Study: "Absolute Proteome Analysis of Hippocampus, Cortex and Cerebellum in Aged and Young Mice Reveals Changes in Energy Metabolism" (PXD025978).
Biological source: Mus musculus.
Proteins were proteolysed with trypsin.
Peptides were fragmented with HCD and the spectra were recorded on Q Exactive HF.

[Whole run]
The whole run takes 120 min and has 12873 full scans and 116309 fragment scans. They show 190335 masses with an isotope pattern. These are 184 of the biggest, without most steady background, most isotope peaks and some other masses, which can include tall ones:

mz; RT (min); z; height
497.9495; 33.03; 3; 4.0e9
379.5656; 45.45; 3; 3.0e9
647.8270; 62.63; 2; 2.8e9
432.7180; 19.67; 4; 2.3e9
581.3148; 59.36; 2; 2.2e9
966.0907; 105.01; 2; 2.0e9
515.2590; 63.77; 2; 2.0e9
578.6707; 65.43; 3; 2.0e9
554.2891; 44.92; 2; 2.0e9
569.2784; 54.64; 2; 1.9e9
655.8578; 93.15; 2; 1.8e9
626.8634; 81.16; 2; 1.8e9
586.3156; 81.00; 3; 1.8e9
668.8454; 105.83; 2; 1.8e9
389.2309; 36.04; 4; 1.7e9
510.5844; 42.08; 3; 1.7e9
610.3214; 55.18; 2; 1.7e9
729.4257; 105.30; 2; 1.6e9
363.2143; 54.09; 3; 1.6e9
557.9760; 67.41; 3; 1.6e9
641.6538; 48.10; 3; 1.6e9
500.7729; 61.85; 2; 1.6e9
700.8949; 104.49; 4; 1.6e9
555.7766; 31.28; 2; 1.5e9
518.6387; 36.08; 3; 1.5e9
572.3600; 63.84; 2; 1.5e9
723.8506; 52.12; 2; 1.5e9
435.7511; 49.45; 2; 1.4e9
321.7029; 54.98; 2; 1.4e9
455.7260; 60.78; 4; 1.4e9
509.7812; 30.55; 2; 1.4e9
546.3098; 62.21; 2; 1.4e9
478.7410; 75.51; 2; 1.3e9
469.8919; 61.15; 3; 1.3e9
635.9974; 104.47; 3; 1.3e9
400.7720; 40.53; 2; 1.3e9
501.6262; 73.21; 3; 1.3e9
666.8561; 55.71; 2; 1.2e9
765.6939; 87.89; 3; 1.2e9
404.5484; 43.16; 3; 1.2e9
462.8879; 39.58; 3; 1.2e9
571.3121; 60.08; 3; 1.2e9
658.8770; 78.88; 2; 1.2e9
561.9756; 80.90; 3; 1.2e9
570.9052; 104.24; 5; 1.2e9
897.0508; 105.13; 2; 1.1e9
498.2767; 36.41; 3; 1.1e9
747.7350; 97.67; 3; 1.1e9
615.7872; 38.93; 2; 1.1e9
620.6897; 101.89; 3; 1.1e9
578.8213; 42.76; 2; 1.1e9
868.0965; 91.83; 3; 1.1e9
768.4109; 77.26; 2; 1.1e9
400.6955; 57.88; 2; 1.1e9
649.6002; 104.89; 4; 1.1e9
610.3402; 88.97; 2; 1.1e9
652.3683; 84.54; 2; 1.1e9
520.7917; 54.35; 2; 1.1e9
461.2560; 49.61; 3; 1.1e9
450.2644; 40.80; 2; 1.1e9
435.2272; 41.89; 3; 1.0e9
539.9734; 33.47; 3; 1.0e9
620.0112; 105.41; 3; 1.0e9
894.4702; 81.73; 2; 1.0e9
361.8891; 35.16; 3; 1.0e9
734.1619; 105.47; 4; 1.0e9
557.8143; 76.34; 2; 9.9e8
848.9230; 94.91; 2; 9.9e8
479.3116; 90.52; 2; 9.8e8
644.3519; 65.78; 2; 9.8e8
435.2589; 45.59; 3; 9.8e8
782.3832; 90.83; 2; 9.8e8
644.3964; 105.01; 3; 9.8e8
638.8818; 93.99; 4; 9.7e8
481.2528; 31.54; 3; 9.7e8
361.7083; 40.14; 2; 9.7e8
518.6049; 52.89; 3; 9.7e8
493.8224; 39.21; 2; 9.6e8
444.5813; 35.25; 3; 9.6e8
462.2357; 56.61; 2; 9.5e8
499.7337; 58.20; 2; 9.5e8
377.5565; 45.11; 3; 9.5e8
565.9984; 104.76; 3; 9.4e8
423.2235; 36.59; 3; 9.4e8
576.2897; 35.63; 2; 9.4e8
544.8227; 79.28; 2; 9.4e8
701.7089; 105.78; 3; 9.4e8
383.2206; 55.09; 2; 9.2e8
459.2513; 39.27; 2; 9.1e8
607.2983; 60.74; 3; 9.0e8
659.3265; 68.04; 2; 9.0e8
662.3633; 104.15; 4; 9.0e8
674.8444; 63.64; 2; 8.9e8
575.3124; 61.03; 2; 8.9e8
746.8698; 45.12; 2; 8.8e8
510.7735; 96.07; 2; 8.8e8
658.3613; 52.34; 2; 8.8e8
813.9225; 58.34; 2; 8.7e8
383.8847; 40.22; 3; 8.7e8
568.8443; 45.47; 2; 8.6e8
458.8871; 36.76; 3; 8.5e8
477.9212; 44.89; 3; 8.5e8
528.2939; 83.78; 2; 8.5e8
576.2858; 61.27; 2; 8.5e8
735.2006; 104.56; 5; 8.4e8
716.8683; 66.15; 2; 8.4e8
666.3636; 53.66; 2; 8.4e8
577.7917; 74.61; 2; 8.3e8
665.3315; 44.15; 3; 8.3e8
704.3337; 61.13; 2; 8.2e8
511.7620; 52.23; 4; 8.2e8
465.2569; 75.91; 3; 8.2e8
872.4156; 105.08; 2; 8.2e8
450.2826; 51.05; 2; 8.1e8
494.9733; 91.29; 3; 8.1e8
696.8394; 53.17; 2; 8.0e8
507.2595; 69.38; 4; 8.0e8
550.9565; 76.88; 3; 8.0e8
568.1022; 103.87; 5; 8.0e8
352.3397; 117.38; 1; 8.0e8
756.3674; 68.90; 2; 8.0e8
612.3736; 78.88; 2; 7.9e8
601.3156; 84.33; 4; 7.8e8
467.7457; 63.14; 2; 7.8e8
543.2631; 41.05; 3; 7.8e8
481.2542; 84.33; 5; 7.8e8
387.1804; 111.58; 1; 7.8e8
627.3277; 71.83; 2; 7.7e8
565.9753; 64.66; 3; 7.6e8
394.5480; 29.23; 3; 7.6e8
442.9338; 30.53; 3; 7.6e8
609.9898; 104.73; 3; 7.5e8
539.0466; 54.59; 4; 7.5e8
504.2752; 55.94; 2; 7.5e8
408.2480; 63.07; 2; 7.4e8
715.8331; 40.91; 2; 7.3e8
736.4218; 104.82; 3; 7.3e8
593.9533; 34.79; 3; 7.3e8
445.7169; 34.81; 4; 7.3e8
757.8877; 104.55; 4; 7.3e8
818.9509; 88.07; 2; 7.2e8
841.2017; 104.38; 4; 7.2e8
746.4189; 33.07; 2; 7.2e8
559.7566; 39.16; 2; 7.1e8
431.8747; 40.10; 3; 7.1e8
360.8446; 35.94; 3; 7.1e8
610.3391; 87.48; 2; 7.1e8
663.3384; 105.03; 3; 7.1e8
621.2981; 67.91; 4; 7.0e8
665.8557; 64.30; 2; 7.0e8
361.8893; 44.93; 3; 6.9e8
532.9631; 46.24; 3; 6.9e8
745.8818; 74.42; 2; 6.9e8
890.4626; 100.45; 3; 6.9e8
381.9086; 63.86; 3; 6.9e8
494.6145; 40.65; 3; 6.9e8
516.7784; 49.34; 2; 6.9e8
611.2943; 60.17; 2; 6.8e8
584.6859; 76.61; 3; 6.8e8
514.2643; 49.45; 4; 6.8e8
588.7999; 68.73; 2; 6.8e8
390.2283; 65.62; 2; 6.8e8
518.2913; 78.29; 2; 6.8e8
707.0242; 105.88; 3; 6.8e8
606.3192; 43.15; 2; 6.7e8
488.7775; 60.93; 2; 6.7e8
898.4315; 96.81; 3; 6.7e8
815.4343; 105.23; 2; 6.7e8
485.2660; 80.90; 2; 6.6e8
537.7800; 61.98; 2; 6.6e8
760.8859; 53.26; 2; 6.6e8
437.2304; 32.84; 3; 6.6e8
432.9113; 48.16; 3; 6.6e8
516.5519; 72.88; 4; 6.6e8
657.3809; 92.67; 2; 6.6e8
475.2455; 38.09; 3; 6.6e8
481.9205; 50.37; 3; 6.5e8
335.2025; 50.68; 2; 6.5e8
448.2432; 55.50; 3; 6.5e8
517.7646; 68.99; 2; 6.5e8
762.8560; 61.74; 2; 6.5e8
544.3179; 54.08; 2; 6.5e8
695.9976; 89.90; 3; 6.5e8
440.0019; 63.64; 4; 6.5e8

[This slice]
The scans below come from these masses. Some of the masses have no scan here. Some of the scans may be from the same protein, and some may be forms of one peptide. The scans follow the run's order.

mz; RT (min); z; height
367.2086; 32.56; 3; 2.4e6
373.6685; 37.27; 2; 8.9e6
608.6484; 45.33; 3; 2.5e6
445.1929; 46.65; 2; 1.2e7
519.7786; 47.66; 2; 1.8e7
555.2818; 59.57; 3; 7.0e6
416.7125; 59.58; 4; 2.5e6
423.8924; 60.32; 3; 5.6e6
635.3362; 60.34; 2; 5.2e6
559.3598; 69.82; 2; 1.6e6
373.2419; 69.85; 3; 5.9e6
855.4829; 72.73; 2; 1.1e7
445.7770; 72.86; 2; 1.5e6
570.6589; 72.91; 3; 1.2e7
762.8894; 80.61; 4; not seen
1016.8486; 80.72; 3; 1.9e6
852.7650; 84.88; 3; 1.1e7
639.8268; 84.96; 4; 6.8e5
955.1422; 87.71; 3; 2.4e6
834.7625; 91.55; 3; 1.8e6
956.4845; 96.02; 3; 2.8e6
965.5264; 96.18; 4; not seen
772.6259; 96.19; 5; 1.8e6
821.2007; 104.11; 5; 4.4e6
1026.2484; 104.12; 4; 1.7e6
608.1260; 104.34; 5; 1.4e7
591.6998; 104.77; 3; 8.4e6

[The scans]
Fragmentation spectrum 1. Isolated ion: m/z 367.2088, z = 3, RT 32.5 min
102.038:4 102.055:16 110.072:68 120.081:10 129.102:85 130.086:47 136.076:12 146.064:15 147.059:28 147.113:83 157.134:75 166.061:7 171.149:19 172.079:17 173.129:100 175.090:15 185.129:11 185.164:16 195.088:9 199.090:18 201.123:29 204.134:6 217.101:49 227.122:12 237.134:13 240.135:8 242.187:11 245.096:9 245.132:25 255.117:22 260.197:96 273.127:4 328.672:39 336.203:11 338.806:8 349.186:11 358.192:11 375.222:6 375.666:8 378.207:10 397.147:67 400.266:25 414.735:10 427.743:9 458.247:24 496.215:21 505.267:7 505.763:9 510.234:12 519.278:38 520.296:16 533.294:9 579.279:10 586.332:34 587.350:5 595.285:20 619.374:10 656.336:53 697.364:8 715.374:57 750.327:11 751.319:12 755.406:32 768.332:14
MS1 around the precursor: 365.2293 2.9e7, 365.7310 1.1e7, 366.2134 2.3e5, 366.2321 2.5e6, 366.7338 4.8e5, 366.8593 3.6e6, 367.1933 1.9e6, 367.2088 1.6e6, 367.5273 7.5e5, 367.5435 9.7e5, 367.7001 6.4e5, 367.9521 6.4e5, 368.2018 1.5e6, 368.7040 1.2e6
Peak identities:
ion	m/z
y1 +K	147.113
y3 +PR	400.266
y5 +GE	586.332
y6 +E	715.374
y6(2+)	358.192
y7(2+) +L	414.735
y8(2+) +S	458.247
b2 +AI	185.129
y1-H2O	129.102
y1-NH3	130.086
y6-H2O	697.364
y6-H2O(2+)	349.186
a2	157.134
immonium E	102.055
Match: AISLEGEPRK
Conf.: near certain

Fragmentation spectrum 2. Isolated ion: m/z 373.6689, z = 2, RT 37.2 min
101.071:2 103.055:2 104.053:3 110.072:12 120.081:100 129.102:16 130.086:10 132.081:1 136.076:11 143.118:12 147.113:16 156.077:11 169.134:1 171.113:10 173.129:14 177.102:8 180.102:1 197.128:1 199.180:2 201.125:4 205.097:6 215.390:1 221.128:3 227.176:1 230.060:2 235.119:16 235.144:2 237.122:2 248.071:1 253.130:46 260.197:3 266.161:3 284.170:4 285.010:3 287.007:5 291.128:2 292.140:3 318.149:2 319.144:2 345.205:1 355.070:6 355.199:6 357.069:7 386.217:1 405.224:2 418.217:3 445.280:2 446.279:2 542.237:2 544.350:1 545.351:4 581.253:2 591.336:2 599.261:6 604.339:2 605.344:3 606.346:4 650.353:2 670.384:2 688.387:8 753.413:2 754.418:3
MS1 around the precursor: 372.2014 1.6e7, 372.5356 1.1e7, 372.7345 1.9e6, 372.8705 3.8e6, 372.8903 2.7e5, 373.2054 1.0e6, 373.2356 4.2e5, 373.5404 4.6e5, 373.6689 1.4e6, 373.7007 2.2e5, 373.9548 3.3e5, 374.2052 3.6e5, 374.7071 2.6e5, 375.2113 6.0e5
Peak identities:
ion	m/z
y1 +H	156.077
y2 +P	253.130
y5 +SCV	542.237
y6 +G	599.261
b2 +FG	205.097
y2-H2O	235.119
y6-H2O	581.253
y6-H2O(2+)	291.128
a2	177.102
int. VP-CO	169.134
int. VP	197.128
int. GSC-H2O	230.060
int. GSC	248.071
immonium H	110.072
immonium F	120.081
Match: FGSCVPH
Conf.: very likely

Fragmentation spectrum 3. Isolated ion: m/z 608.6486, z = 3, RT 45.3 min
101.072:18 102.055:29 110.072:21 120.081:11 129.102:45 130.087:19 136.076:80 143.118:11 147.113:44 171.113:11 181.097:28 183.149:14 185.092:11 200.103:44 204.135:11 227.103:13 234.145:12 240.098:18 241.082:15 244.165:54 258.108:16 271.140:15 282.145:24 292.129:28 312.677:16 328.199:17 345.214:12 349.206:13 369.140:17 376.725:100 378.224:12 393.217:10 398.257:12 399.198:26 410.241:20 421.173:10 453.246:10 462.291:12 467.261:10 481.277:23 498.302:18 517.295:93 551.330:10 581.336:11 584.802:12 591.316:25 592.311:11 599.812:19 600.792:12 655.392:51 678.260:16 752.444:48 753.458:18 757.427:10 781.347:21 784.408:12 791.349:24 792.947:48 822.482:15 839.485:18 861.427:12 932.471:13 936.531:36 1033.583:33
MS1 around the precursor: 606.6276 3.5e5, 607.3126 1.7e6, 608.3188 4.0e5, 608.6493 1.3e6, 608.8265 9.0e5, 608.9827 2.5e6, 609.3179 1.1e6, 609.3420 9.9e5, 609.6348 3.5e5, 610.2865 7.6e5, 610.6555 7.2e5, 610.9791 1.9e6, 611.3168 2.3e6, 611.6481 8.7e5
Peak identities:
ion	m/z
y1 +K	147.113
y6	655.392
y6(2+)	328.199
y7 +P	752.444
y7(2+)	376.725
y8 +S	839.485
y9 +P	936.531
y10 +P	1033.583
y10(2+)	517.295
b2 +YQ	292.129
b3 +E	421.173
b6 +QEL	791.349
y1-H2O	129.102
y1-NH3	130.087
int. PS	185.092
int. QE-H2O	240.098
int. QE	258.108
int. PPS	282.145
immonium Q	101.072
immonium E	102.055
immonium Y	136.076
Match: YQEQELPPSPPSAPRK
Conf.: near certain

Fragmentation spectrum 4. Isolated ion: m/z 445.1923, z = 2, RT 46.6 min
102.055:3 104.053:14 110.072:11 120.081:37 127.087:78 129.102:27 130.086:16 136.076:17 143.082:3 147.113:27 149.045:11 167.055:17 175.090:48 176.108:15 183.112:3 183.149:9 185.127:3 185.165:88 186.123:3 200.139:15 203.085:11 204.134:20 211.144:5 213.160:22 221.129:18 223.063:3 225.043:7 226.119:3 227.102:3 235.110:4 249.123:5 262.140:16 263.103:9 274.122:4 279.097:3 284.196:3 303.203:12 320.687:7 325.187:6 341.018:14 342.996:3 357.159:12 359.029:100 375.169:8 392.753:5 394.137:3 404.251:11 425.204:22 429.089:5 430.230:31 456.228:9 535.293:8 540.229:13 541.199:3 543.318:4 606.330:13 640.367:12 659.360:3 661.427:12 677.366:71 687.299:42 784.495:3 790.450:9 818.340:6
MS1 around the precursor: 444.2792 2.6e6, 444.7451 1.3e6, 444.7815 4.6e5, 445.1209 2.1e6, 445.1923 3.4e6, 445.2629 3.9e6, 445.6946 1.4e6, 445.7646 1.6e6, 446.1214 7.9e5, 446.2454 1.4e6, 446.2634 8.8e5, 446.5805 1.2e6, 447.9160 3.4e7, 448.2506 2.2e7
Peak identities:
ion	m/z
y1 +K	147.113
y2 +D	262.140
y3 +Y	425.204
y4 +D	540.229
y5 +F	687.299
y6 +M	818.340
b2 +AM	203.085
y1-H2O	129.102
y1-NH3	130.086
a2	175.090
immonium M	104.053
immonium F	120.081
immonium Y	136.076
Match: AMFDYDK
Conf.: near certain
Looks chimeric with: VIAAMTVGK, 2+, precursor 445.26. Ions: y2 204.134, b2 213.160, b3 284.196, y3 303.203, y4 404.251, y5 535.293, y6 606.330, y7 677.366, y8 790.450

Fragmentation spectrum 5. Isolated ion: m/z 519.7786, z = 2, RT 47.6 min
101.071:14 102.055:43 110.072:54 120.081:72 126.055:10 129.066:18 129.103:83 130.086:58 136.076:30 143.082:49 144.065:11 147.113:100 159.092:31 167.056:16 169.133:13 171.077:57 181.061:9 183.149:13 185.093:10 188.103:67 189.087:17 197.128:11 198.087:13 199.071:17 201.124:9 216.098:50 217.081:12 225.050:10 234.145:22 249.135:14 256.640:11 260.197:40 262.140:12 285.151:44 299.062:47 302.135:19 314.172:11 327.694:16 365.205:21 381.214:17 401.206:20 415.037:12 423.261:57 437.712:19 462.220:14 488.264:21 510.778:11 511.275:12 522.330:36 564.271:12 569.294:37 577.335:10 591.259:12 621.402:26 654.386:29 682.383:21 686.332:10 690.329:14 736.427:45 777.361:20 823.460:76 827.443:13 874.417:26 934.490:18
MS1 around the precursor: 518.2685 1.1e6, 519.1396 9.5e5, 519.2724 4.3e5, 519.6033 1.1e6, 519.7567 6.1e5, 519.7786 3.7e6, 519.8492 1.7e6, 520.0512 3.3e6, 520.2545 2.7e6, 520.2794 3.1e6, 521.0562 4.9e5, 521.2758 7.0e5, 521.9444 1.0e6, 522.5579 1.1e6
Peak identities:
ion	m/z
y1 +K	147.113
y2 +L	260.197
y3 +Y	423.261
y4 +V	522.330
y5 +V	621.402
y6 +D	736.427
y7 +S	823.460
b2 +NT	216.098
y1-H2O	129.103
y1-NH3	130.086
b2-H2O	198.087
b2-NH3	199.071
a2	188.103
precursor-H2O(2+)	510.778
int. SDV	302.135
int. DVV	314.172
int. SDVV	401.206
immonium Y	136.076
precursor-H2O(2+) isotope	511.275
Match: NTSDVVYLK
Conf.: near certain

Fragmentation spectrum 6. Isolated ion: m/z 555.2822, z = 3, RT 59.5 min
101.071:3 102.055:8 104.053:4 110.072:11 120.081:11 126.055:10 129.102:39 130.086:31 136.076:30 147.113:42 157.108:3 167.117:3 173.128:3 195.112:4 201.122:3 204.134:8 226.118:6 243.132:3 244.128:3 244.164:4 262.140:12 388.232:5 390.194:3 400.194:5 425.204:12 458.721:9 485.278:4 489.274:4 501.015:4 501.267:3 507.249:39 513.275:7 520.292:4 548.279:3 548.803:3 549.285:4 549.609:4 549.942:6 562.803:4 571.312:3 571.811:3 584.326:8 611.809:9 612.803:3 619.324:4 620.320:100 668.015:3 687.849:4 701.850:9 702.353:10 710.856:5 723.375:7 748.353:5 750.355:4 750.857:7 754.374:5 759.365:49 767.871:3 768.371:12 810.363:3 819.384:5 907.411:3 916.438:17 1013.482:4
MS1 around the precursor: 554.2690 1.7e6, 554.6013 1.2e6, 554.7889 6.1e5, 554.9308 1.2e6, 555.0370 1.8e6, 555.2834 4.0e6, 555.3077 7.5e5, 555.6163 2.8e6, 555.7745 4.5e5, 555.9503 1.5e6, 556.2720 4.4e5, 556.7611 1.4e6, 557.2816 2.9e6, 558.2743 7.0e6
Against scan 4, the neutral mass is about 774.45 Da heavier. Recurring here: that scan's y1, y2 and y3.
Peak identities:
ion	m/z
y1 +K	147.113
y2 +D	262.140
y3 +Y	425.204
y11(2+)	710.856
y12(2+) +S	754.374
b4	520.292
b6(2+) +VR	388.232
b8(2+) +AM	489.274
b9(2+) +F	562.803
b10(2+) +D	620.320
b11(2+) +Y	701.850
b12(2+) +D	759.365
y1-H2O	129.102
y1-NH3	130.086
y2-H2O	244.128
b10-NH3(2+)	611.809
b12-H2O(2+)	750.355
b12-NH3(2+)	750.857
precursor-NH3(3+)	549.609
int. SL-CO	173.128
int. SL	201.122
immonium M	104.053
immonium F	120.081
immonium Y	136.076
precursor-NH3(3+) isotope	549.942
b11(2+) isotope	702.353
Match: RSLYVRAMFDYDK
Conf.: near certain

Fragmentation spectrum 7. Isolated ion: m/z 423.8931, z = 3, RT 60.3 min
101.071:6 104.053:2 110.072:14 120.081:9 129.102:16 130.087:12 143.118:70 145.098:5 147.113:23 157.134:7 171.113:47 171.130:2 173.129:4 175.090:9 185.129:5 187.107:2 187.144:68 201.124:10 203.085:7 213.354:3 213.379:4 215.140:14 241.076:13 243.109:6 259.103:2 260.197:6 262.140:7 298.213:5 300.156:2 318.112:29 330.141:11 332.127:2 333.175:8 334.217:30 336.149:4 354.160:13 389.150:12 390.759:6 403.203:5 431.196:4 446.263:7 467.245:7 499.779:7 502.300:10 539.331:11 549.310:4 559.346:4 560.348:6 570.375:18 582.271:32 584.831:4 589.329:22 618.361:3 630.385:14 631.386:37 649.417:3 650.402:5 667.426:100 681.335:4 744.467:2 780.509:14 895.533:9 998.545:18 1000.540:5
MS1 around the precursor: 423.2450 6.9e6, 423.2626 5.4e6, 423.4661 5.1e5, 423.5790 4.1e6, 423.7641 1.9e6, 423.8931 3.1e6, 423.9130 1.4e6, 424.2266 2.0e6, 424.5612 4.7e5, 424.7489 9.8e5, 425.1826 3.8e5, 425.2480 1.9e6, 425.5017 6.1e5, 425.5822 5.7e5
Peak identities:
ion	m/z
y1 +K	147.113
y2 +I	260.197
y5 +GNA	502.300
y6 +S	589.329
b2 +HC	241.076
b3 +I	354.160
b4 +L	467.245
b5 +D	582.271
b6 +V	681.335
y1-H2O	129.102
y1-NH3	130.087
b3-H2O	336.149
immonium H	110.072
Match: HCILDVSGNAIK
Conf.: near certain
Looks chimeric with: TLAILADK, 2+, precursor 422.76. Ions: b2 215.140, y2 262.140, y3 333.175, y4 446.263, y5 559.346, y6 630.385

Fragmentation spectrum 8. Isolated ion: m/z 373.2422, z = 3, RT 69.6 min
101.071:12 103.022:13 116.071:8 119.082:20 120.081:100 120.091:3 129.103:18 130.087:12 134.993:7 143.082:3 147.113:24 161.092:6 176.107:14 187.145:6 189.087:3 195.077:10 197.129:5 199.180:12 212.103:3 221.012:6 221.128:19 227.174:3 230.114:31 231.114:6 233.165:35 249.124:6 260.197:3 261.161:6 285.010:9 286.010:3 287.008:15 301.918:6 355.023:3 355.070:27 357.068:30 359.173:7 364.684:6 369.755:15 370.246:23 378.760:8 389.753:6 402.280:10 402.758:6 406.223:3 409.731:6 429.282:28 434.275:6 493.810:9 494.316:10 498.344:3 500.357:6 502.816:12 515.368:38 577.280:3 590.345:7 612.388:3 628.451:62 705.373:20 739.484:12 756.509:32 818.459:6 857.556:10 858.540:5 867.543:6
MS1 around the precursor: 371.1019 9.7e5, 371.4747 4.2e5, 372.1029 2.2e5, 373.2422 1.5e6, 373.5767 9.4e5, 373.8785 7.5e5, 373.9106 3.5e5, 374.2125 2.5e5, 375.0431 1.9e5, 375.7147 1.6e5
Peak identities:
ion	m/z
y1 +K	147.113
y3 +RV	402.280
y4 +L	515.368
y5 +I	628.451
y6 +Q	756.509
y6(2+)	378.760
y7 +T	857.556
y7(2+)	429.282
y8(2+) +F	502.816
b2 +LF	261.161
y1-H2O	129.103
y1-NH3	130.087
y4-NH3	498.344
y6-NH3	739.484
y6-NH3(2+)	370.246
y8-H2O(2+)	493.810
a2	233.165
int. IL-CO	199.180
int. TQ-H2O	212.103
int. FT-CO	221.128
int. IL	227.174
int. TQ	230.114
int. FT-H2O	231.114
int. FT	249.124
immonium Q	101.071
immonium F	120.081
y8-H2O(2+) isotope	494.316
Match: LFTQILRVK
Conf.: near certain
Looks chimeric with: STLIDALCRK, 3+, precursor 373.88. Ions: b2 189.087, y3 406.223, y5 590.345, y6 705.373, y7 818.459

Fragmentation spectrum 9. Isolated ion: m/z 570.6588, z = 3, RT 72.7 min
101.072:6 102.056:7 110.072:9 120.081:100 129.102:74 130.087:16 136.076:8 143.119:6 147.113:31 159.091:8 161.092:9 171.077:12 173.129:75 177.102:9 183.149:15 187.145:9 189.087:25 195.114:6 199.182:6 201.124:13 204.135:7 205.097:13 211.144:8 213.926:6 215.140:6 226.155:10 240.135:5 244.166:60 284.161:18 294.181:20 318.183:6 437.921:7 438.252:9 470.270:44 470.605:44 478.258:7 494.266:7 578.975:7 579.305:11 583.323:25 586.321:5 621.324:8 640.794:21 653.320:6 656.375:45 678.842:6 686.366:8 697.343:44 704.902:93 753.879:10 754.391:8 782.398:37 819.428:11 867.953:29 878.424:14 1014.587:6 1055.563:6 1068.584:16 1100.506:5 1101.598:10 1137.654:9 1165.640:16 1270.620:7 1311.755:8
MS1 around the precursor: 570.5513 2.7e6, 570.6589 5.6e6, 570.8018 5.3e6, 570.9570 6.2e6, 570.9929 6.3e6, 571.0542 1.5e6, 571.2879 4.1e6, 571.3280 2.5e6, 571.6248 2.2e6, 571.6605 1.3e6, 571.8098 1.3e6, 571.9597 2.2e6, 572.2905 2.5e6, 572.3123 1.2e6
Peak identities:
ion	m/z
y1 +K	147.113
y2 +P	244.166
y10	1101.598
y12 +PI	1311.755
y12(2+)	656.375
y13(2+) +P	704.902
y13(3+)	470.270
b2 +TS	189.087
y1-H2O	129.102
y1-NH3	130.087
y2-H2O	226.155
b2-H2O	171.077
b3-H2O	284.161
a2	161.092
immonium Y	136.076
y13(3+) isotope	470.605
Match: TSLPPISPGRYSPIPK
Conf.: very likely

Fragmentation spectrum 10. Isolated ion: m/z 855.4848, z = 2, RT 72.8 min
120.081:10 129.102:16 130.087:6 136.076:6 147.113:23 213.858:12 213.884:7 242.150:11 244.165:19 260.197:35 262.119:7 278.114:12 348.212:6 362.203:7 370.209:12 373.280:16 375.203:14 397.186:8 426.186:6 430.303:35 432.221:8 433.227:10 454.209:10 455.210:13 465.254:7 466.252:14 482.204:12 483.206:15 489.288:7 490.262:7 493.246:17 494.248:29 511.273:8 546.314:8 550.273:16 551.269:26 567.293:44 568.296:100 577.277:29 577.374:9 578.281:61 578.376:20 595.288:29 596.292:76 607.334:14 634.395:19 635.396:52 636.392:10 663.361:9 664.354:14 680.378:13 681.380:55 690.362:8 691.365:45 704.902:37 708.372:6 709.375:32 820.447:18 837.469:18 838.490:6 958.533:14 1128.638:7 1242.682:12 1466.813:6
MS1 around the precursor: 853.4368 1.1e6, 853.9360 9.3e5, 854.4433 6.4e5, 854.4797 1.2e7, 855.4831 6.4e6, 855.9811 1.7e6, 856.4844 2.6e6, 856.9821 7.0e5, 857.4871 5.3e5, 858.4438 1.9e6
Same neutral mass as scan 9, at another charge and at about the same time. Recurring here: scan 9's y1, y2 and y13(2+).
Peak identities:
ion	m/z
y1 +K	147.113
y2 +P	244.165
y13(2+)	704.902
b14	1466.813
y1-H2O	129.102
y1-NH3	130.087
immonium Y	136.076
Match: TSLPPISPGRYSPIPK
Conf.: toss-up

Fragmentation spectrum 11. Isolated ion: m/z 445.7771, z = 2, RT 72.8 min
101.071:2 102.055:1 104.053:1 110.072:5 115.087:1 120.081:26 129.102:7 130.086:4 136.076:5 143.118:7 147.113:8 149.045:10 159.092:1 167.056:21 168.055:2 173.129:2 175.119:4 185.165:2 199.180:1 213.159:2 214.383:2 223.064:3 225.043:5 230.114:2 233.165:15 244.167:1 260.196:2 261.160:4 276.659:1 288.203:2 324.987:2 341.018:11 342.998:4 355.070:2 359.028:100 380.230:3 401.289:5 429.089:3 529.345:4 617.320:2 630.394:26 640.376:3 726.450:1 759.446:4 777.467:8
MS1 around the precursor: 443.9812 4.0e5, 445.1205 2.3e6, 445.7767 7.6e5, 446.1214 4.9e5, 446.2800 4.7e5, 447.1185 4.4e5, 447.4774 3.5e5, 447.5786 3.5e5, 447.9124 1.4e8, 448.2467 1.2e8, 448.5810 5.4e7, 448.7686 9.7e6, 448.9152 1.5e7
Compared with scan 8, the neutral mass is about 227.17 Da lighter. Shared peaks include that scan's b2. Moved by the same mass: that scan's y3 to 175.119 (y1 here), y4 to 288.203 (y2 here), y5 to 401.289 (y3 here), y6 to 529.345 (y4 here), y7 to 630.394 (y5 here).
Peak identities:
ion	m/z
y1 +R	175.119
y2 +L	288.203
y3 +I	401.289
y4 +Q	529.345
y5 +T	630.394
y6 +F	777.467
b2 +LF	261.160
y6-H2O	759.446
y6-H2O(2+)	380.230
a2	233.165
immonium Q	101.071
immonium F	120.081
Match: LFTQILR
Conf.: near certain

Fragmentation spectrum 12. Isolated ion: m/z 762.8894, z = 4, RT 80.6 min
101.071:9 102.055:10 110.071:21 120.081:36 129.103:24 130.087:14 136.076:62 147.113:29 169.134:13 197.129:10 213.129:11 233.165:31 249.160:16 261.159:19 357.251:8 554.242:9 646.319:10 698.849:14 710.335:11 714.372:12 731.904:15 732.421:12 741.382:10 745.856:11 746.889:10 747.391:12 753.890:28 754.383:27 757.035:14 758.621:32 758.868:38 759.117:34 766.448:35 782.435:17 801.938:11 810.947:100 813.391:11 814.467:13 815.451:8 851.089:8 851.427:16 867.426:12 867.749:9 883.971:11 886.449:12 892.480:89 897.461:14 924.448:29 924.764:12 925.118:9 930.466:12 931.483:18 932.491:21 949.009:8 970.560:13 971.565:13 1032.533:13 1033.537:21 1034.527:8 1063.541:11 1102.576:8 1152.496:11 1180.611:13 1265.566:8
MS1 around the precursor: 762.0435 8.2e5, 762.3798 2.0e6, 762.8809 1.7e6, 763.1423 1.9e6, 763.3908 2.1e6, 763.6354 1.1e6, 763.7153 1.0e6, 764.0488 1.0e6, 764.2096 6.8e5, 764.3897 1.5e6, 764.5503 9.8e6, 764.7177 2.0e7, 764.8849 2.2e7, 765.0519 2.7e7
Peak identities:
ion	m/z
y1 +K	147.113
y13(2+)	731.904
y14(2+) +T	782.435
y15(2+) +G	810.947
y16(2+) +Y	892.480
y17(2+) +L	949.009
y19(2+) +DN	1063.541
y20(3+) +N	747.391
b2 +FI	261.159
b6	646.319
b10	1152.496
b11 +L	1265.566
y1-H2O	129.103
y1-NH3	130.087
y15-H2O(2+)	801.938
y16-NH3(2+)	883.971
a2	233.165
precursor-NH3(4+)	758.621
immonium Q	101.071
immonium E	102.055
immonium F	120.081
immonium Y	136.076
precursor-NH3(4+) isotope	758.868
precursor-NH3(4+) 2nd isotope	759.117
Match: FIEAGQYNDNLYGTSVQSVRFVAERGK
Conf.: very likely

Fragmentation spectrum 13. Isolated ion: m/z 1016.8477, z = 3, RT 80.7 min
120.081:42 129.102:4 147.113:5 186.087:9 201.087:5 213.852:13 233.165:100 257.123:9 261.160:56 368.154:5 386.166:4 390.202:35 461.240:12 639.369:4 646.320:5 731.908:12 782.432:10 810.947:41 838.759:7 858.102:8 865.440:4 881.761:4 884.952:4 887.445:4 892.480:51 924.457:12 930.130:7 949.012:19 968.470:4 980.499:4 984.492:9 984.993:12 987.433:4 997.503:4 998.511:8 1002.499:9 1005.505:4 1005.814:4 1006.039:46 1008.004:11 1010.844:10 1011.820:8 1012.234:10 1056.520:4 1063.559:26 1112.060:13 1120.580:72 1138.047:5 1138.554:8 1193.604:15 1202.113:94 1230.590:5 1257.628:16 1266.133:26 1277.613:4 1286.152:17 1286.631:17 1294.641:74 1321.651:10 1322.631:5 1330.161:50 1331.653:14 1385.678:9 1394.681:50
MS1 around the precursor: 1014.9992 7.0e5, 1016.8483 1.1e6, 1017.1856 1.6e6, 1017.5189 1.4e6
The same neutral mass as scan 12, in a different charge state and at about the same time. The peaks in common include scan 12's b6, y1, y13(2+), y14(2+), y15(2+), y16(2+), y17(2+) and y19(2+).
Peak identities:
ion	m/z
y1 +K	147.113
y13(2+)	731.908
y14(2+) +T	782.432
y15(2+) +G	810.947
y16(2+) +Y	892.480
y17(2+) +L	949.012
y18(2+) +N	1006.039
y19(2+) +D	1063.559
y20(2+) +N	1120.580
y21(2+) +Y	1202.113
y22(2+) +Q	1266.133
y23(2+) +G	1294.641
y24(2+) +A	1330.161
y25(2+) +E	1394.681
y25(3+)	930.130
b2 +FI	261.160
b3 +E	390.202
b4 +A	461.240
b6 +GQ	646.320
y1-H2O	129.102
y20-NH3(2+)	1112.060
y21-NH3(2+)	1193.604
y22-NH3(2+)	1257.628
y23-NH3(2+)	1286.152
y24-NH3(2+)	1321.651
y25-H2O(2+)	1385.678
a2	233.165
precursor-H2O(3+)	1010.844
int. GQ	186.087
int. EA	201.087
int. AGQ	257.123
int. EAGQ	386.166
immonium F	120.081
Match: FIEAGQYNDNLYGTSVQSVRFVAERGK
Conf.: near certain

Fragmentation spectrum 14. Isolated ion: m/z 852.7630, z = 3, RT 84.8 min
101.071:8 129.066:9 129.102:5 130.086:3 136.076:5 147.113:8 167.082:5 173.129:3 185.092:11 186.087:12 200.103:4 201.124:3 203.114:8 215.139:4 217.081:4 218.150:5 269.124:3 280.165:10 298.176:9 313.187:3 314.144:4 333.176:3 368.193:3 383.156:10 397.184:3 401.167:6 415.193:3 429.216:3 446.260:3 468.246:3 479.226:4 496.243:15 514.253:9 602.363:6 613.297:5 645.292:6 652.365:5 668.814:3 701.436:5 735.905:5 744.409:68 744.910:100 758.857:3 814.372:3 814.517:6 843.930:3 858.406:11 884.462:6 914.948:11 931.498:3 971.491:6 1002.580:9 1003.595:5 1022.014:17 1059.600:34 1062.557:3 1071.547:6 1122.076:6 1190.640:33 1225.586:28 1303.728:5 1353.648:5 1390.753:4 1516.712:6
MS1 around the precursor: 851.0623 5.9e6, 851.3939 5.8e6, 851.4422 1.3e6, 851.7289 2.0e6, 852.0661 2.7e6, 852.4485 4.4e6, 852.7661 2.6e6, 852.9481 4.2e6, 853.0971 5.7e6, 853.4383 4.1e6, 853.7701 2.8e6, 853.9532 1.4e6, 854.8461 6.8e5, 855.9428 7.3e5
Peak identities:
ion	m/z
y1 +K	147.113
y2 +A	218.150
y7	884.462
y10 +PED	1225.586
y10(2+)	613.297
y11 +Q	1353.648
y12 +Y	1516.712
y12(2+)	758.857
y14(2+) +AQ	858.406
y15(2+) +I	914.948
y16(2+) +I	971.491
y17(2+) +T	1022.014
y18(2+) +V	1071.547
y19(2+) +T	1122.076
b2 +GA	129.066
b3 +G	186.087
b4 +Q	314.144
b5 +T	415.193
y1-H2O	129.102
y1-NH3	130.086
y2-NH3	201.124
y11-NH3(2+)	668.814
y13-NH3(2+)	814.372
b5-H2O	397.184
a2	101.071
int. IAQ	313.187
immonium Y	136.076
Match: GAGQTVTIIAQYQPEDYARFEAK
Conf.: near certain
Looks chimeric with: TDPSIMGGMIVRIGEK, 2+, precursor 852.45. Ions: b2 217.081, y3 333.176, b4 401.167, y4 446.260, b5 514.253, y5 602.363, b6 645.292, y6 701.436, y7 814.517, y9 1002.580, y10 1059.600, y11 1190.640, y12 1303.728, y13 1390.753

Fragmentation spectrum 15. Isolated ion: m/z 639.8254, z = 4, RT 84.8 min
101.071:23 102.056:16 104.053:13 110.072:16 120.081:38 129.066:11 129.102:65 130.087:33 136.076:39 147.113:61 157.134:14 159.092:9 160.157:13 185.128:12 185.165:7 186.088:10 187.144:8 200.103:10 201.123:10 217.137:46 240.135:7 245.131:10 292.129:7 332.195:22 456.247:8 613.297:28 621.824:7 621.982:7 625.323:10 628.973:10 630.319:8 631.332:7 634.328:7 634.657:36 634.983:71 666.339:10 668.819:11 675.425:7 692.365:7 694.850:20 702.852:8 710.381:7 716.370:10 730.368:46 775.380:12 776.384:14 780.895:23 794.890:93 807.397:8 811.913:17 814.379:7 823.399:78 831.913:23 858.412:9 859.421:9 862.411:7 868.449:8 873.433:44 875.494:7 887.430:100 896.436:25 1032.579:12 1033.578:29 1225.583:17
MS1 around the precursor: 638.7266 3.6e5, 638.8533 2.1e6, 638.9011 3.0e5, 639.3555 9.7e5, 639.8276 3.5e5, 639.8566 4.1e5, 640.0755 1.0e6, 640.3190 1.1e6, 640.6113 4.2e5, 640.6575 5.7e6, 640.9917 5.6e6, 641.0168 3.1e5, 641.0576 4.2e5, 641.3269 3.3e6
Same neutral mass as scan 14, at another charge and at about the same time. Shared peaks include that scan's b2, b3, y1, y10, y10(2+) and y14(2+).
Peak identities:
ion	m/z
y1 +K	147.113
y10	1225.583
y10(2+)	613.297
y14(2+)	858.412
b2 +GA	129.066
b3 +G	186.088
y1-H2O	129.102
y1-NH3	130.087
y2-NH3	201.123
y11-NH3(2+)	668.819
y13-NH3(2+)	814.379
b8-H2O	710.381
a2	101.071
immonium E	102.056
immonium F	120.081
immonium Y	136.076
Match: GAGQTVTIIAQYQPEDYARFEAK
Conf.: toss-up

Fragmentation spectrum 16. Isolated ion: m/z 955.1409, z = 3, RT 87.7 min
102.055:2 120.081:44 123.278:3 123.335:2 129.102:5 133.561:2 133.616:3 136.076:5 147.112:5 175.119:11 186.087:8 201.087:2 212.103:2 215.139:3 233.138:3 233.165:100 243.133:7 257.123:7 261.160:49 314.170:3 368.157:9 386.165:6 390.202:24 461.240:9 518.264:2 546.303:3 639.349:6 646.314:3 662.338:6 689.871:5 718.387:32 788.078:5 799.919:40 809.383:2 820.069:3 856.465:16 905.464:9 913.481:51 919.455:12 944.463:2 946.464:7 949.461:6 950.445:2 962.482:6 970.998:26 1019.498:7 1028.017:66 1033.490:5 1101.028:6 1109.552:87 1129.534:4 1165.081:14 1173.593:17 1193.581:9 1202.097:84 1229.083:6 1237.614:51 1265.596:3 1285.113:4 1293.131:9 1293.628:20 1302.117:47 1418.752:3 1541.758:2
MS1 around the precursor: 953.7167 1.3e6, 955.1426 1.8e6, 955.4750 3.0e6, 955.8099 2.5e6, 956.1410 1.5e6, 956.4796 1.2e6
Relative to scan 13, the neutral mass is about 185.12 Da lighter. Shared peaks include scan 13's b2, b3, b4 and b6. Shifted by that mass, divided by the ion's charge: scan 13's y13(2+) to 639.349 (y11(2+) here), y14(2+) to 689.871 (y12(2+) here), y15(2+) to 718.387 (y13(2+) here), y16(2+) to 799.919 (y14(2+) here), y17(2+) to 856.465 (y15(2+) here).
Peak identities:
ion	m/z
y1 +R	175.119
y9(2+)	546.303
y11(2+) +SV	639.349
y12(2+) +T	689.871
y13(2+) +G	718.387
y14(2+) +Y	799.919
y15(2+) +L	856.465
y16(2+) +N	913.481
y17(2+) +D	970.998
y18(2+) +N	1028.017
y19(2+) +Y	1109.552
y20(2+) +Q	1173.593
y21(2+) +G	1202.097
y22(2+) +A	1237.614
y23(2+) +E	1302.117
b2 +FI	261.160
b3 +E	390.202
b4 +A	461.240
b5 +G	518.264
b6 +Q	646.314
b7 +Y	809.383
b11	1265.596
y13-NH3	1418.752
y17-NH3(2+)	962.482
y18-NH3(2+)	1019.498
y19-NH3(2+)	1101.028
y20-NH3(2+)	1165.081
y21-NH3(2+)	1193.581
y22-NH3(2+)	1229.083
y23-H2O(2+)	1293.131
y23-NH3(2+)	1293.628
a2	233.165
precursor-NH3(3+)	949.461
int. GQ	186.087
int. EA	201.087
int. IE-CO	215.139
int. IE	243.133
int. AGQ	257.123
int. IEA	314.170
int. EAGQ	386.165
immonium E	102.055
immonium F	120.081
immonium Y	136.076
Match: FIEAGQYNDNLYGTSVQSVRFVAER
Conf.: near certain

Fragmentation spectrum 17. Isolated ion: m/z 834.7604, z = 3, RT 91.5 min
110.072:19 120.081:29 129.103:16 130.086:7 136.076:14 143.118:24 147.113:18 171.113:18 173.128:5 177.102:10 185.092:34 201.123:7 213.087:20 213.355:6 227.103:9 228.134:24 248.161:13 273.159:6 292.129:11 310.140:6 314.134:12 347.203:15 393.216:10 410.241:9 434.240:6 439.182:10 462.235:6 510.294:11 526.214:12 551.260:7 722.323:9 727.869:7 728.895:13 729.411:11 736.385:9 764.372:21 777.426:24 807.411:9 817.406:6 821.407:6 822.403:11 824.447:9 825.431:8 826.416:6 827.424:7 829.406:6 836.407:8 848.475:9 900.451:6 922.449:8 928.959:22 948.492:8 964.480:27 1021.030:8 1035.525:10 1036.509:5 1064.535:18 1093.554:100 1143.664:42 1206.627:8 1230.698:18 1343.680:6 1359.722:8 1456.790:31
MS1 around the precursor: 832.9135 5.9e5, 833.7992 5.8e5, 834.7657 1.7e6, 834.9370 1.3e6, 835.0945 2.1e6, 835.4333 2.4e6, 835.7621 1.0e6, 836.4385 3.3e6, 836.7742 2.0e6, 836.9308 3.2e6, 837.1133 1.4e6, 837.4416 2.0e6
Peak identities:
ion	m/z
y1 +K	147.113
y2 +T	248.161
y4 +YV	510.294
y7 +NSI	824.447
y10 +PGD	1093.554
y11 +I	1206.627
y12 +H	1343.680
y13(2+) +Q	736.385
y15(2+) +GN[Deamidated]	822.403
y17(2+) +GV	900.451
y18(2+) +G	928.959
y19(2+) +A	964.480
y20(2+) +I	1021.030
y21(2+) +S	1064.535
b2 +GL	171.113
b3 +G	228.134
b5 +FS	462.235
y1-H2O	129.103
y1-NH3	130.086
y8-NH3	922.449
y13-NH3(2+)	727.869
a2	143.118
a5	434.240
int. SI-CO	173.128
int. SI	201.123
int. GFS	292.129
immonium H	110.072
immonium F	120.081
immonium Y	136.076
Match: GLGFSIAGGVGN[Deamidated]QHIPGDNSIYVTK
Conf.: very likely

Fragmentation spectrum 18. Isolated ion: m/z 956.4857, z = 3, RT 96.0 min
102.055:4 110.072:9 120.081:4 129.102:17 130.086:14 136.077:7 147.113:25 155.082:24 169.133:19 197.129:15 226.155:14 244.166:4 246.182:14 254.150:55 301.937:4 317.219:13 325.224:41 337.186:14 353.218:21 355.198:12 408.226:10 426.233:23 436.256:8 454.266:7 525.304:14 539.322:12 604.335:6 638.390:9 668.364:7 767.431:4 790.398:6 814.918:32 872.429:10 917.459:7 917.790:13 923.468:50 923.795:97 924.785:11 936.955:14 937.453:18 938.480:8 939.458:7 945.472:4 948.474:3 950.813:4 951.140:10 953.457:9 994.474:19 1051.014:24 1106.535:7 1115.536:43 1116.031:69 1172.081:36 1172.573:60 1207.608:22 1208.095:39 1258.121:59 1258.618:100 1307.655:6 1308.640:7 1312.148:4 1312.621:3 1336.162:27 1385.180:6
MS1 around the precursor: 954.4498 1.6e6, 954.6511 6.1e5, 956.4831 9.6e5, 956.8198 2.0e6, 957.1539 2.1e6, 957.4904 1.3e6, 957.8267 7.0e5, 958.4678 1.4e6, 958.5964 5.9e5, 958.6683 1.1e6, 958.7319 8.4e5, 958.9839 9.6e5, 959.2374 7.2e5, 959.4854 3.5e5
Peak identities:
ion	m/z
y1 +K	147.113
y2 +V	246.182
y3 +A	317.219
y6 +SAE	604.335
y8 +GE	790.398
y9 +Y	953.457
y15(2+)	814.918
y16(2+) +D	872.429
y17(2+) +E	936.955
y18(2+) +D	994.474
y19(2+) +L	1051.014
y20(2+) +E	1115.536
y21(2+) +I	1172.081
y22(2+) +A	1207.608
y23(2+) +T	1258.121
y24(2+) +V	1307.655
y25(2+) +G	1336.162
y26(3+) +P	923.468
b2 +VP	197.129
b3 +G	254.150
b4 +V	353.218
b5 +T	454.266
b6 +A	525.304
b7 +I	638.390
b8 +E	767.431
y1-H2O	129.102
y1-NH3	130.086
y20-H2O(2+)	1106.535
b5-H2O	436.256
a2	169.133
a3	226.155
a4	325.224
precursor-NH3(3+)	950.813
int. PG	155.082
int. PGVT	355.198
int. PGVTA	426.233
int. PGVTAI	539.322
immonium E	102.055
immonium F	120.081
immonium Y	136.077
y26(3+) isotope	923.795
y17(2+) isotope	937.453
precursor-NH3(3+) isotope	951.140
y20(2+) isotope	1116.031
y21(2+) isotope	1172.573
y23(2+) isotope	1258.618
Match: VPGVTAIELDEDTGTFRIYGESAEAVK
Conf.: near certain

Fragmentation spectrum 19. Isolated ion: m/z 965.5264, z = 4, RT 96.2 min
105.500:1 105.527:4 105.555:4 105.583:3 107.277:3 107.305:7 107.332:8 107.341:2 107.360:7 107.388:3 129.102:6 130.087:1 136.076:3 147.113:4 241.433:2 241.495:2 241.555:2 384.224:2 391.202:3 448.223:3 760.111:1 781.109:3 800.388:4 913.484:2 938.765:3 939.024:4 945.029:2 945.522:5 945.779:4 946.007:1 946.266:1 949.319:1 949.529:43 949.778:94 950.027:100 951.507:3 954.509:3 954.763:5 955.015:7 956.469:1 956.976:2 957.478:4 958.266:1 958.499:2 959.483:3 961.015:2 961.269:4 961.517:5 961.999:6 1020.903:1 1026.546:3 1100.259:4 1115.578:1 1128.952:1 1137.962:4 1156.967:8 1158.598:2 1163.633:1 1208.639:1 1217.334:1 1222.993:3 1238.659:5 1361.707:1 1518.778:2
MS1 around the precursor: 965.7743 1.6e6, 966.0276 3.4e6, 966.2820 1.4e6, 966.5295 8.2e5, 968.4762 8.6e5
Peak identities:
ion	m/z
y1 +K	147.113
y3 +PM[Oxidation]	391.202
y4 +G	448.223
y20(3+)	781.109
y30(3+)	1163.633
b7	800.388
b8 +L	913.484
b9 +I	1026.546
b13	1518.778
b28(3+)	1100.259
b29(3+) +L	1137.962
b30(3+) +G	1156.967
y1-H2O	129.102
y1-NH3	130.087
y4-CH4SO	384.224
precursor-CH4SO(4+)	949.529
precursor-H2O(4+)	961.015
precursor-NH3(4+)	961.269
immonium Y	136.076
precursor-CH4SO(4+) isotope	949.778
precursor-CH4SO(4+) 2nd isotope	950.027
precursor-NH3(4+) isotope	961.517
Match: TLRGQEDLILSYEPVTRQEINYTRPVIILGPM[Oxidation]K
Conf.: very likely

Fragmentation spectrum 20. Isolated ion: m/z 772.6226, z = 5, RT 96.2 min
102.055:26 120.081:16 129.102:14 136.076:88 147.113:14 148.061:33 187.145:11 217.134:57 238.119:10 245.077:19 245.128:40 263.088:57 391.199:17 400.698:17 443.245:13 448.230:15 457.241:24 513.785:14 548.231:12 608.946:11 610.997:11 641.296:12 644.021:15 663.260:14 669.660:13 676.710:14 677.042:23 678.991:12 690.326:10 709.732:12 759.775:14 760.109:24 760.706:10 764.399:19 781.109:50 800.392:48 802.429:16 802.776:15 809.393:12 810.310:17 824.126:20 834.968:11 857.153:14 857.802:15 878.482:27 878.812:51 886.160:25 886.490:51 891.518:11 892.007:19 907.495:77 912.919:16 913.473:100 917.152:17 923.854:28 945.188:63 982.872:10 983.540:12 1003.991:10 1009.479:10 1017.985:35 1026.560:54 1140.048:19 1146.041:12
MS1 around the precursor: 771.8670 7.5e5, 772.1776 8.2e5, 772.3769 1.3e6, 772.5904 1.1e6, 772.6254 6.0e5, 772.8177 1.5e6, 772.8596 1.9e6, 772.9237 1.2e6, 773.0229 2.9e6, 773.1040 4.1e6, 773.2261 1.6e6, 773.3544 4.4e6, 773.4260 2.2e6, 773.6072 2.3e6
The same neutral mass as scan 19, in a different charge state and at about the same time. Shared peaks include that scan's b7, b8, b9, y1, y3, y4 and y20(3+).
Peak identities:
ion	m/z
y1 +K	147.113
y3 +PM[Oxidation]	391.199
y4 +G	448.230
y20(3+)	781.109
y21(3+) +E	824.126
y22(3+) +Y	878.482
y23(3+) +S	907.495
y24(3+) +L	945.188
y25(3+) +I	982.872
b7	800.392
b7(2+)	400.698
b8 +L	913.473
b8(2+)	457.241
b9 +I	1026.560
b9(2+)	513.785
y1-H2O	129.102
a2	187.145
int. ED	245.077
immonium E	102.055
immonium Y	136.076
y22(3+) isotope	878.812
Match: TLRGQEDLILSYEPVTRQEINYTRPVIILGPM[Oxidation]K
Conf.: very likely

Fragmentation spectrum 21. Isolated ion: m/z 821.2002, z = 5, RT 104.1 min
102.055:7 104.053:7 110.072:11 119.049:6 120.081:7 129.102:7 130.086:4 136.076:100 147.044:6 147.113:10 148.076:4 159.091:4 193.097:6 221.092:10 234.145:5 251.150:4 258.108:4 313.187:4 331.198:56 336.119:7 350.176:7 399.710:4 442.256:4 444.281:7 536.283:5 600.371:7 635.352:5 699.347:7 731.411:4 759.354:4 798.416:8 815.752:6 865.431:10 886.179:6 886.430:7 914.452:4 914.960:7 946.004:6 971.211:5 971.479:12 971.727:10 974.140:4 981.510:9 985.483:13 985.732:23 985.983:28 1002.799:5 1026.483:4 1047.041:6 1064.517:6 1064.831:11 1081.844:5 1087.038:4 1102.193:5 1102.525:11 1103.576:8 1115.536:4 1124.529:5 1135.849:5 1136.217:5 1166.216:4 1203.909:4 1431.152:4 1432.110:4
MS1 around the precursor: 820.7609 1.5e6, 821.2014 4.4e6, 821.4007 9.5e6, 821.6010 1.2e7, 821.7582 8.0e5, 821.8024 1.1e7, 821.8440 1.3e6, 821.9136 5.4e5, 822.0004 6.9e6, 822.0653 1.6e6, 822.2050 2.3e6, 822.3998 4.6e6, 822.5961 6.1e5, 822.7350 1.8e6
Peak identities:
ion	m/z
y1 +K	147.113
y2 +S	234.145
y3 +P	331.198
y4 +I	444.281
y6 +GV	600.371
y7 +M	731.411
y26(3+)	1002.799
y27(3+) +A	1026.483
y29(3+) +IN	1102.193
b2 +YG	221.092
b3 +D	336.119
b6 +ILH	699.347
b6(2+)	350.176
b7 +V	798.416
b7(2+)	399.710
b29(3+)	1124.529
y1-H2O	129.102
y1-NH3	130.086
y3-H2O	313.187
y9-H2O	971.479
a2	193.097
int. LH	251.150
immonium E	102.055
immonium M	104.053
immonium H	110.072
immonium Y	136.076
immonium W	159.091
y29(3+) isotope	1102.525
Match: YGDILHVINASDDEWWQARRVTLDGDSEEMGVIPSK
Conf.: very likely

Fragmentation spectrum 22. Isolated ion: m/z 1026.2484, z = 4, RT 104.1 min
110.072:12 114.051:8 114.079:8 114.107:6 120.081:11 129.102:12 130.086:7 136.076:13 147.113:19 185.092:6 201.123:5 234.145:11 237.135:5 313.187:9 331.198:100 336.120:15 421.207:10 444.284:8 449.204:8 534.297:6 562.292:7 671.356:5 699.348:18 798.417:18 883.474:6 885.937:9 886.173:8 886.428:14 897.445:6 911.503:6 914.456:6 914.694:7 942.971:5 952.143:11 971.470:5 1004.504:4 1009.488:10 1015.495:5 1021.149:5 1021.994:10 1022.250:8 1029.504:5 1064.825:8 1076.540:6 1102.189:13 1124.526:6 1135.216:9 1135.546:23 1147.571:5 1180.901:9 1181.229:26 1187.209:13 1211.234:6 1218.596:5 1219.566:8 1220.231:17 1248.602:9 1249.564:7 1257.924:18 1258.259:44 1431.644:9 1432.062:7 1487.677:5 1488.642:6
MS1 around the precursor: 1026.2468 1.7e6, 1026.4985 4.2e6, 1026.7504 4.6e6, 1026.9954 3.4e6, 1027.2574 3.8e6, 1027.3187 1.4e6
The same neutral mass as scan 21, in a different charge state and at about the same time. Shared peaks include scan 21's b6, b7, b29(3+), y1, y2, y3, y4 and y29(3+).
Peak identities:
ion	m/z
y1 +K	147.113
y2 +S	234.145
y3 +P	331.198
y4 +I	444.284
y10	1076.540
y29(3+)	1102.189
y30(3+) +V	1135.216
y31(3+) +H	1180.901
y32(3+) +L	1218.596
b3 +YGD	336.120
b4 +I	449.204
b5 +L	562.292
b6 +H	699.348
b7 +V	798.417
b8 +I	911.503
b19(2+)	1135.546
b24(3+)	952.143
b26(3+) +GD	1009.488
b29(3+) +SEE	1124.526
b31(3+) +MG	1187.209
b32(3+) +V	1220.231
b33(3+) +I	1257.924
y1-H2O	129.102
y1-NH3	130.086
y3-H2O	313.187
a4	421.207
a5	534.297
a6	671.356
precursor-NH3(4+)	1021.994
int. PS	185.092
int. VT	201.123
int. HV	237.135
immonium H	110.072
immonium Y	136.076
precursor-NH3(4+) isotope	1022.250
y31(3+) isotope	1181.229
b33(3+) isotope	1258.259
Match: YGDILHVINASDDEWWQARRVTLDGDSEEMGVIPSK
Conf.: very likely

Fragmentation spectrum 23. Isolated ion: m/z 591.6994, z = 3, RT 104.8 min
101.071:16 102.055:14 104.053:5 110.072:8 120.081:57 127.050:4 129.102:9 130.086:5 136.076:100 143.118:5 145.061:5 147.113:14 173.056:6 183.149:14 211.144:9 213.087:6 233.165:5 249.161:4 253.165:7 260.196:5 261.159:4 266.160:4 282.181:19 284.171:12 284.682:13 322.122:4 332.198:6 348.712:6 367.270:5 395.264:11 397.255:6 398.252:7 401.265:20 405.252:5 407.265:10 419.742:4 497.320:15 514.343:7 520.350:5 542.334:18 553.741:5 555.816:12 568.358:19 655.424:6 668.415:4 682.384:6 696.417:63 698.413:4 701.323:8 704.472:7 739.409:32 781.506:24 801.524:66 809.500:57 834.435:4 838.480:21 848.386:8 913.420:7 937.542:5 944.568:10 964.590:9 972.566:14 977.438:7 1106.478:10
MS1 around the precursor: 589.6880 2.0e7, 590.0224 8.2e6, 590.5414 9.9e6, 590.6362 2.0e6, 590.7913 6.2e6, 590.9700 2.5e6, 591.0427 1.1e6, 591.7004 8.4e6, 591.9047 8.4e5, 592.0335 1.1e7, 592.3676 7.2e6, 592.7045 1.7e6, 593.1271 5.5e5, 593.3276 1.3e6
Peak identities:
ion	m/z
y1 +K	147.113
y2 +I	260.196
y3 +F	407.265
y4 +I	520.350
y6 +IA	704.472
y7 +P	801.524
y7(2+)	401.265
y8 +Y	964.590
b3 +RLQ	398.252
b4 +V	497.320
b4(2+)	249.161
b5 +A	568.358
b5(2+)	284.682
b6 +Q	696.417
b6(2+)	348.712
b7 +L	809.500
b7(2+)	405.252
b8 +Y	972.566
y1-H2O	129.102
y1-NH3	130.086
b2-NH3	253.165
a7	781.506
a8	944.568
int. PI-CO	183.149
int. PI	211.144
int. IF-CO	233.165
int. IF	261.159
int. PIA	282.181
int. AIF	332.198
int. PIAI	395.264
int. PIAIF	542.334
immonium Q	101.071
immonium F	120.081
immonium Y	136.076
Match: RLQVAQLYPIAIFIK
Conf.: near certain

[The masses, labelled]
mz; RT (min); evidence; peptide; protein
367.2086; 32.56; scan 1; AISLEGEPRK; Dlg2
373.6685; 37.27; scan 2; FGSCVPH; Dlg2 (or a close relative)
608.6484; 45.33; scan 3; YQEQELPPSPPSAPRK; Rras
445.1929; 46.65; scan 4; AMFDYDK; Dlg2
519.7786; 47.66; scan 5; NTSDVVYLK; Dlg2
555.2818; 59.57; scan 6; RSLYVRAMFDYDK; Dlg2
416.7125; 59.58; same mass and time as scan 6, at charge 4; RSLYVRAMFDYDK; Dlg2
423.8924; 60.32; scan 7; HCILDVSGNAIK; Dlg2 (or a close relative)
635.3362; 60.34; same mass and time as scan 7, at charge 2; HCILDVSGNAIK; Dlg2 (or a close relative)
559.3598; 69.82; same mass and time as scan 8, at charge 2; LFTQILRVK; Rras
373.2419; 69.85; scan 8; LFTQILRVK; Rras
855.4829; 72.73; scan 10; TSLPPISPGRYSPIPK (uncertain); Dlg2, if the peptide is right
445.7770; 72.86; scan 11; LFTQILR; Rras
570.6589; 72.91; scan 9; TSLPPISPGRYSPIPK; Dlg2
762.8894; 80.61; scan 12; FIEAGQYNDNLYGTSVQSVRFVAERGK; Dlg2
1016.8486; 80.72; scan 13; FIEAGQYNDNLYGTSVQSVRFVAERGK; Dlg2
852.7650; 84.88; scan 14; GAGQTVTIIAQYQPEDYARFEAK; Dlg2
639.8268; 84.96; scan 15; GAGQTVTIIAQYQPEDYARFEAK (uncertain); Dlg2, if the peptide is right
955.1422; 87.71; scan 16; FIEAGQYNDNLYGTSVQSVRFVAER; Dlg2
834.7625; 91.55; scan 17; GLGFSIAGGVGN[Deamidated]QHIPGDNSIYVTK; Dlg2 (or a close relative)
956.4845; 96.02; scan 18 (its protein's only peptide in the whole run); VPGVTAIELDEDTGTFRIYGESAEAVK; Fxr1 (rests on one peptide)
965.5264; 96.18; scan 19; TLRGQEDLILSYEPVTRQEINYTRPVIILGPM[Oxidation]K; Dlg2
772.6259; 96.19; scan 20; TLRGQEDLILSYEPVTRQEINYTRPVIILGPM[Oxidation]K; Dlg2
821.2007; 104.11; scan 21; YGDILHVINASDDEWWQARRVTLDGDSEEMGVIPSK; Dlg2
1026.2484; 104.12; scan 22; YGDILHVINASDDEWWQARRVTLDGDSEEMGVIPSK; Dlg2
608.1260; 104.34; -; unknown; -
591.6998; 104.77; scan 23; RLQVAQLYPIAIFIK; Dlg2

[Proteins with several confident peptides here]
- Scans 1, 2, 4, 5, 6, 7, 9, 12, 13, 14, 16, 17, 19, 20, 21, 22 and 23: 14 peptides of Disks large homolog 2 (Dlg2, Q91XM9). These scans cover residues 202-226, 267-275, 317-332, 412-421, 489-511, 537-549, 564-599, 640-672, 687-693 and 726-779 of its 852 residues. 3 of the peptides could also come from a close relative. Scans 10 and 15 may belong here too.
- Scans 3, 8 and 11: 3 peptides of Ras-related protein R-Ras (Rras, P10833). These scans cover residues 122-130 and 193-208 of its 218 residues.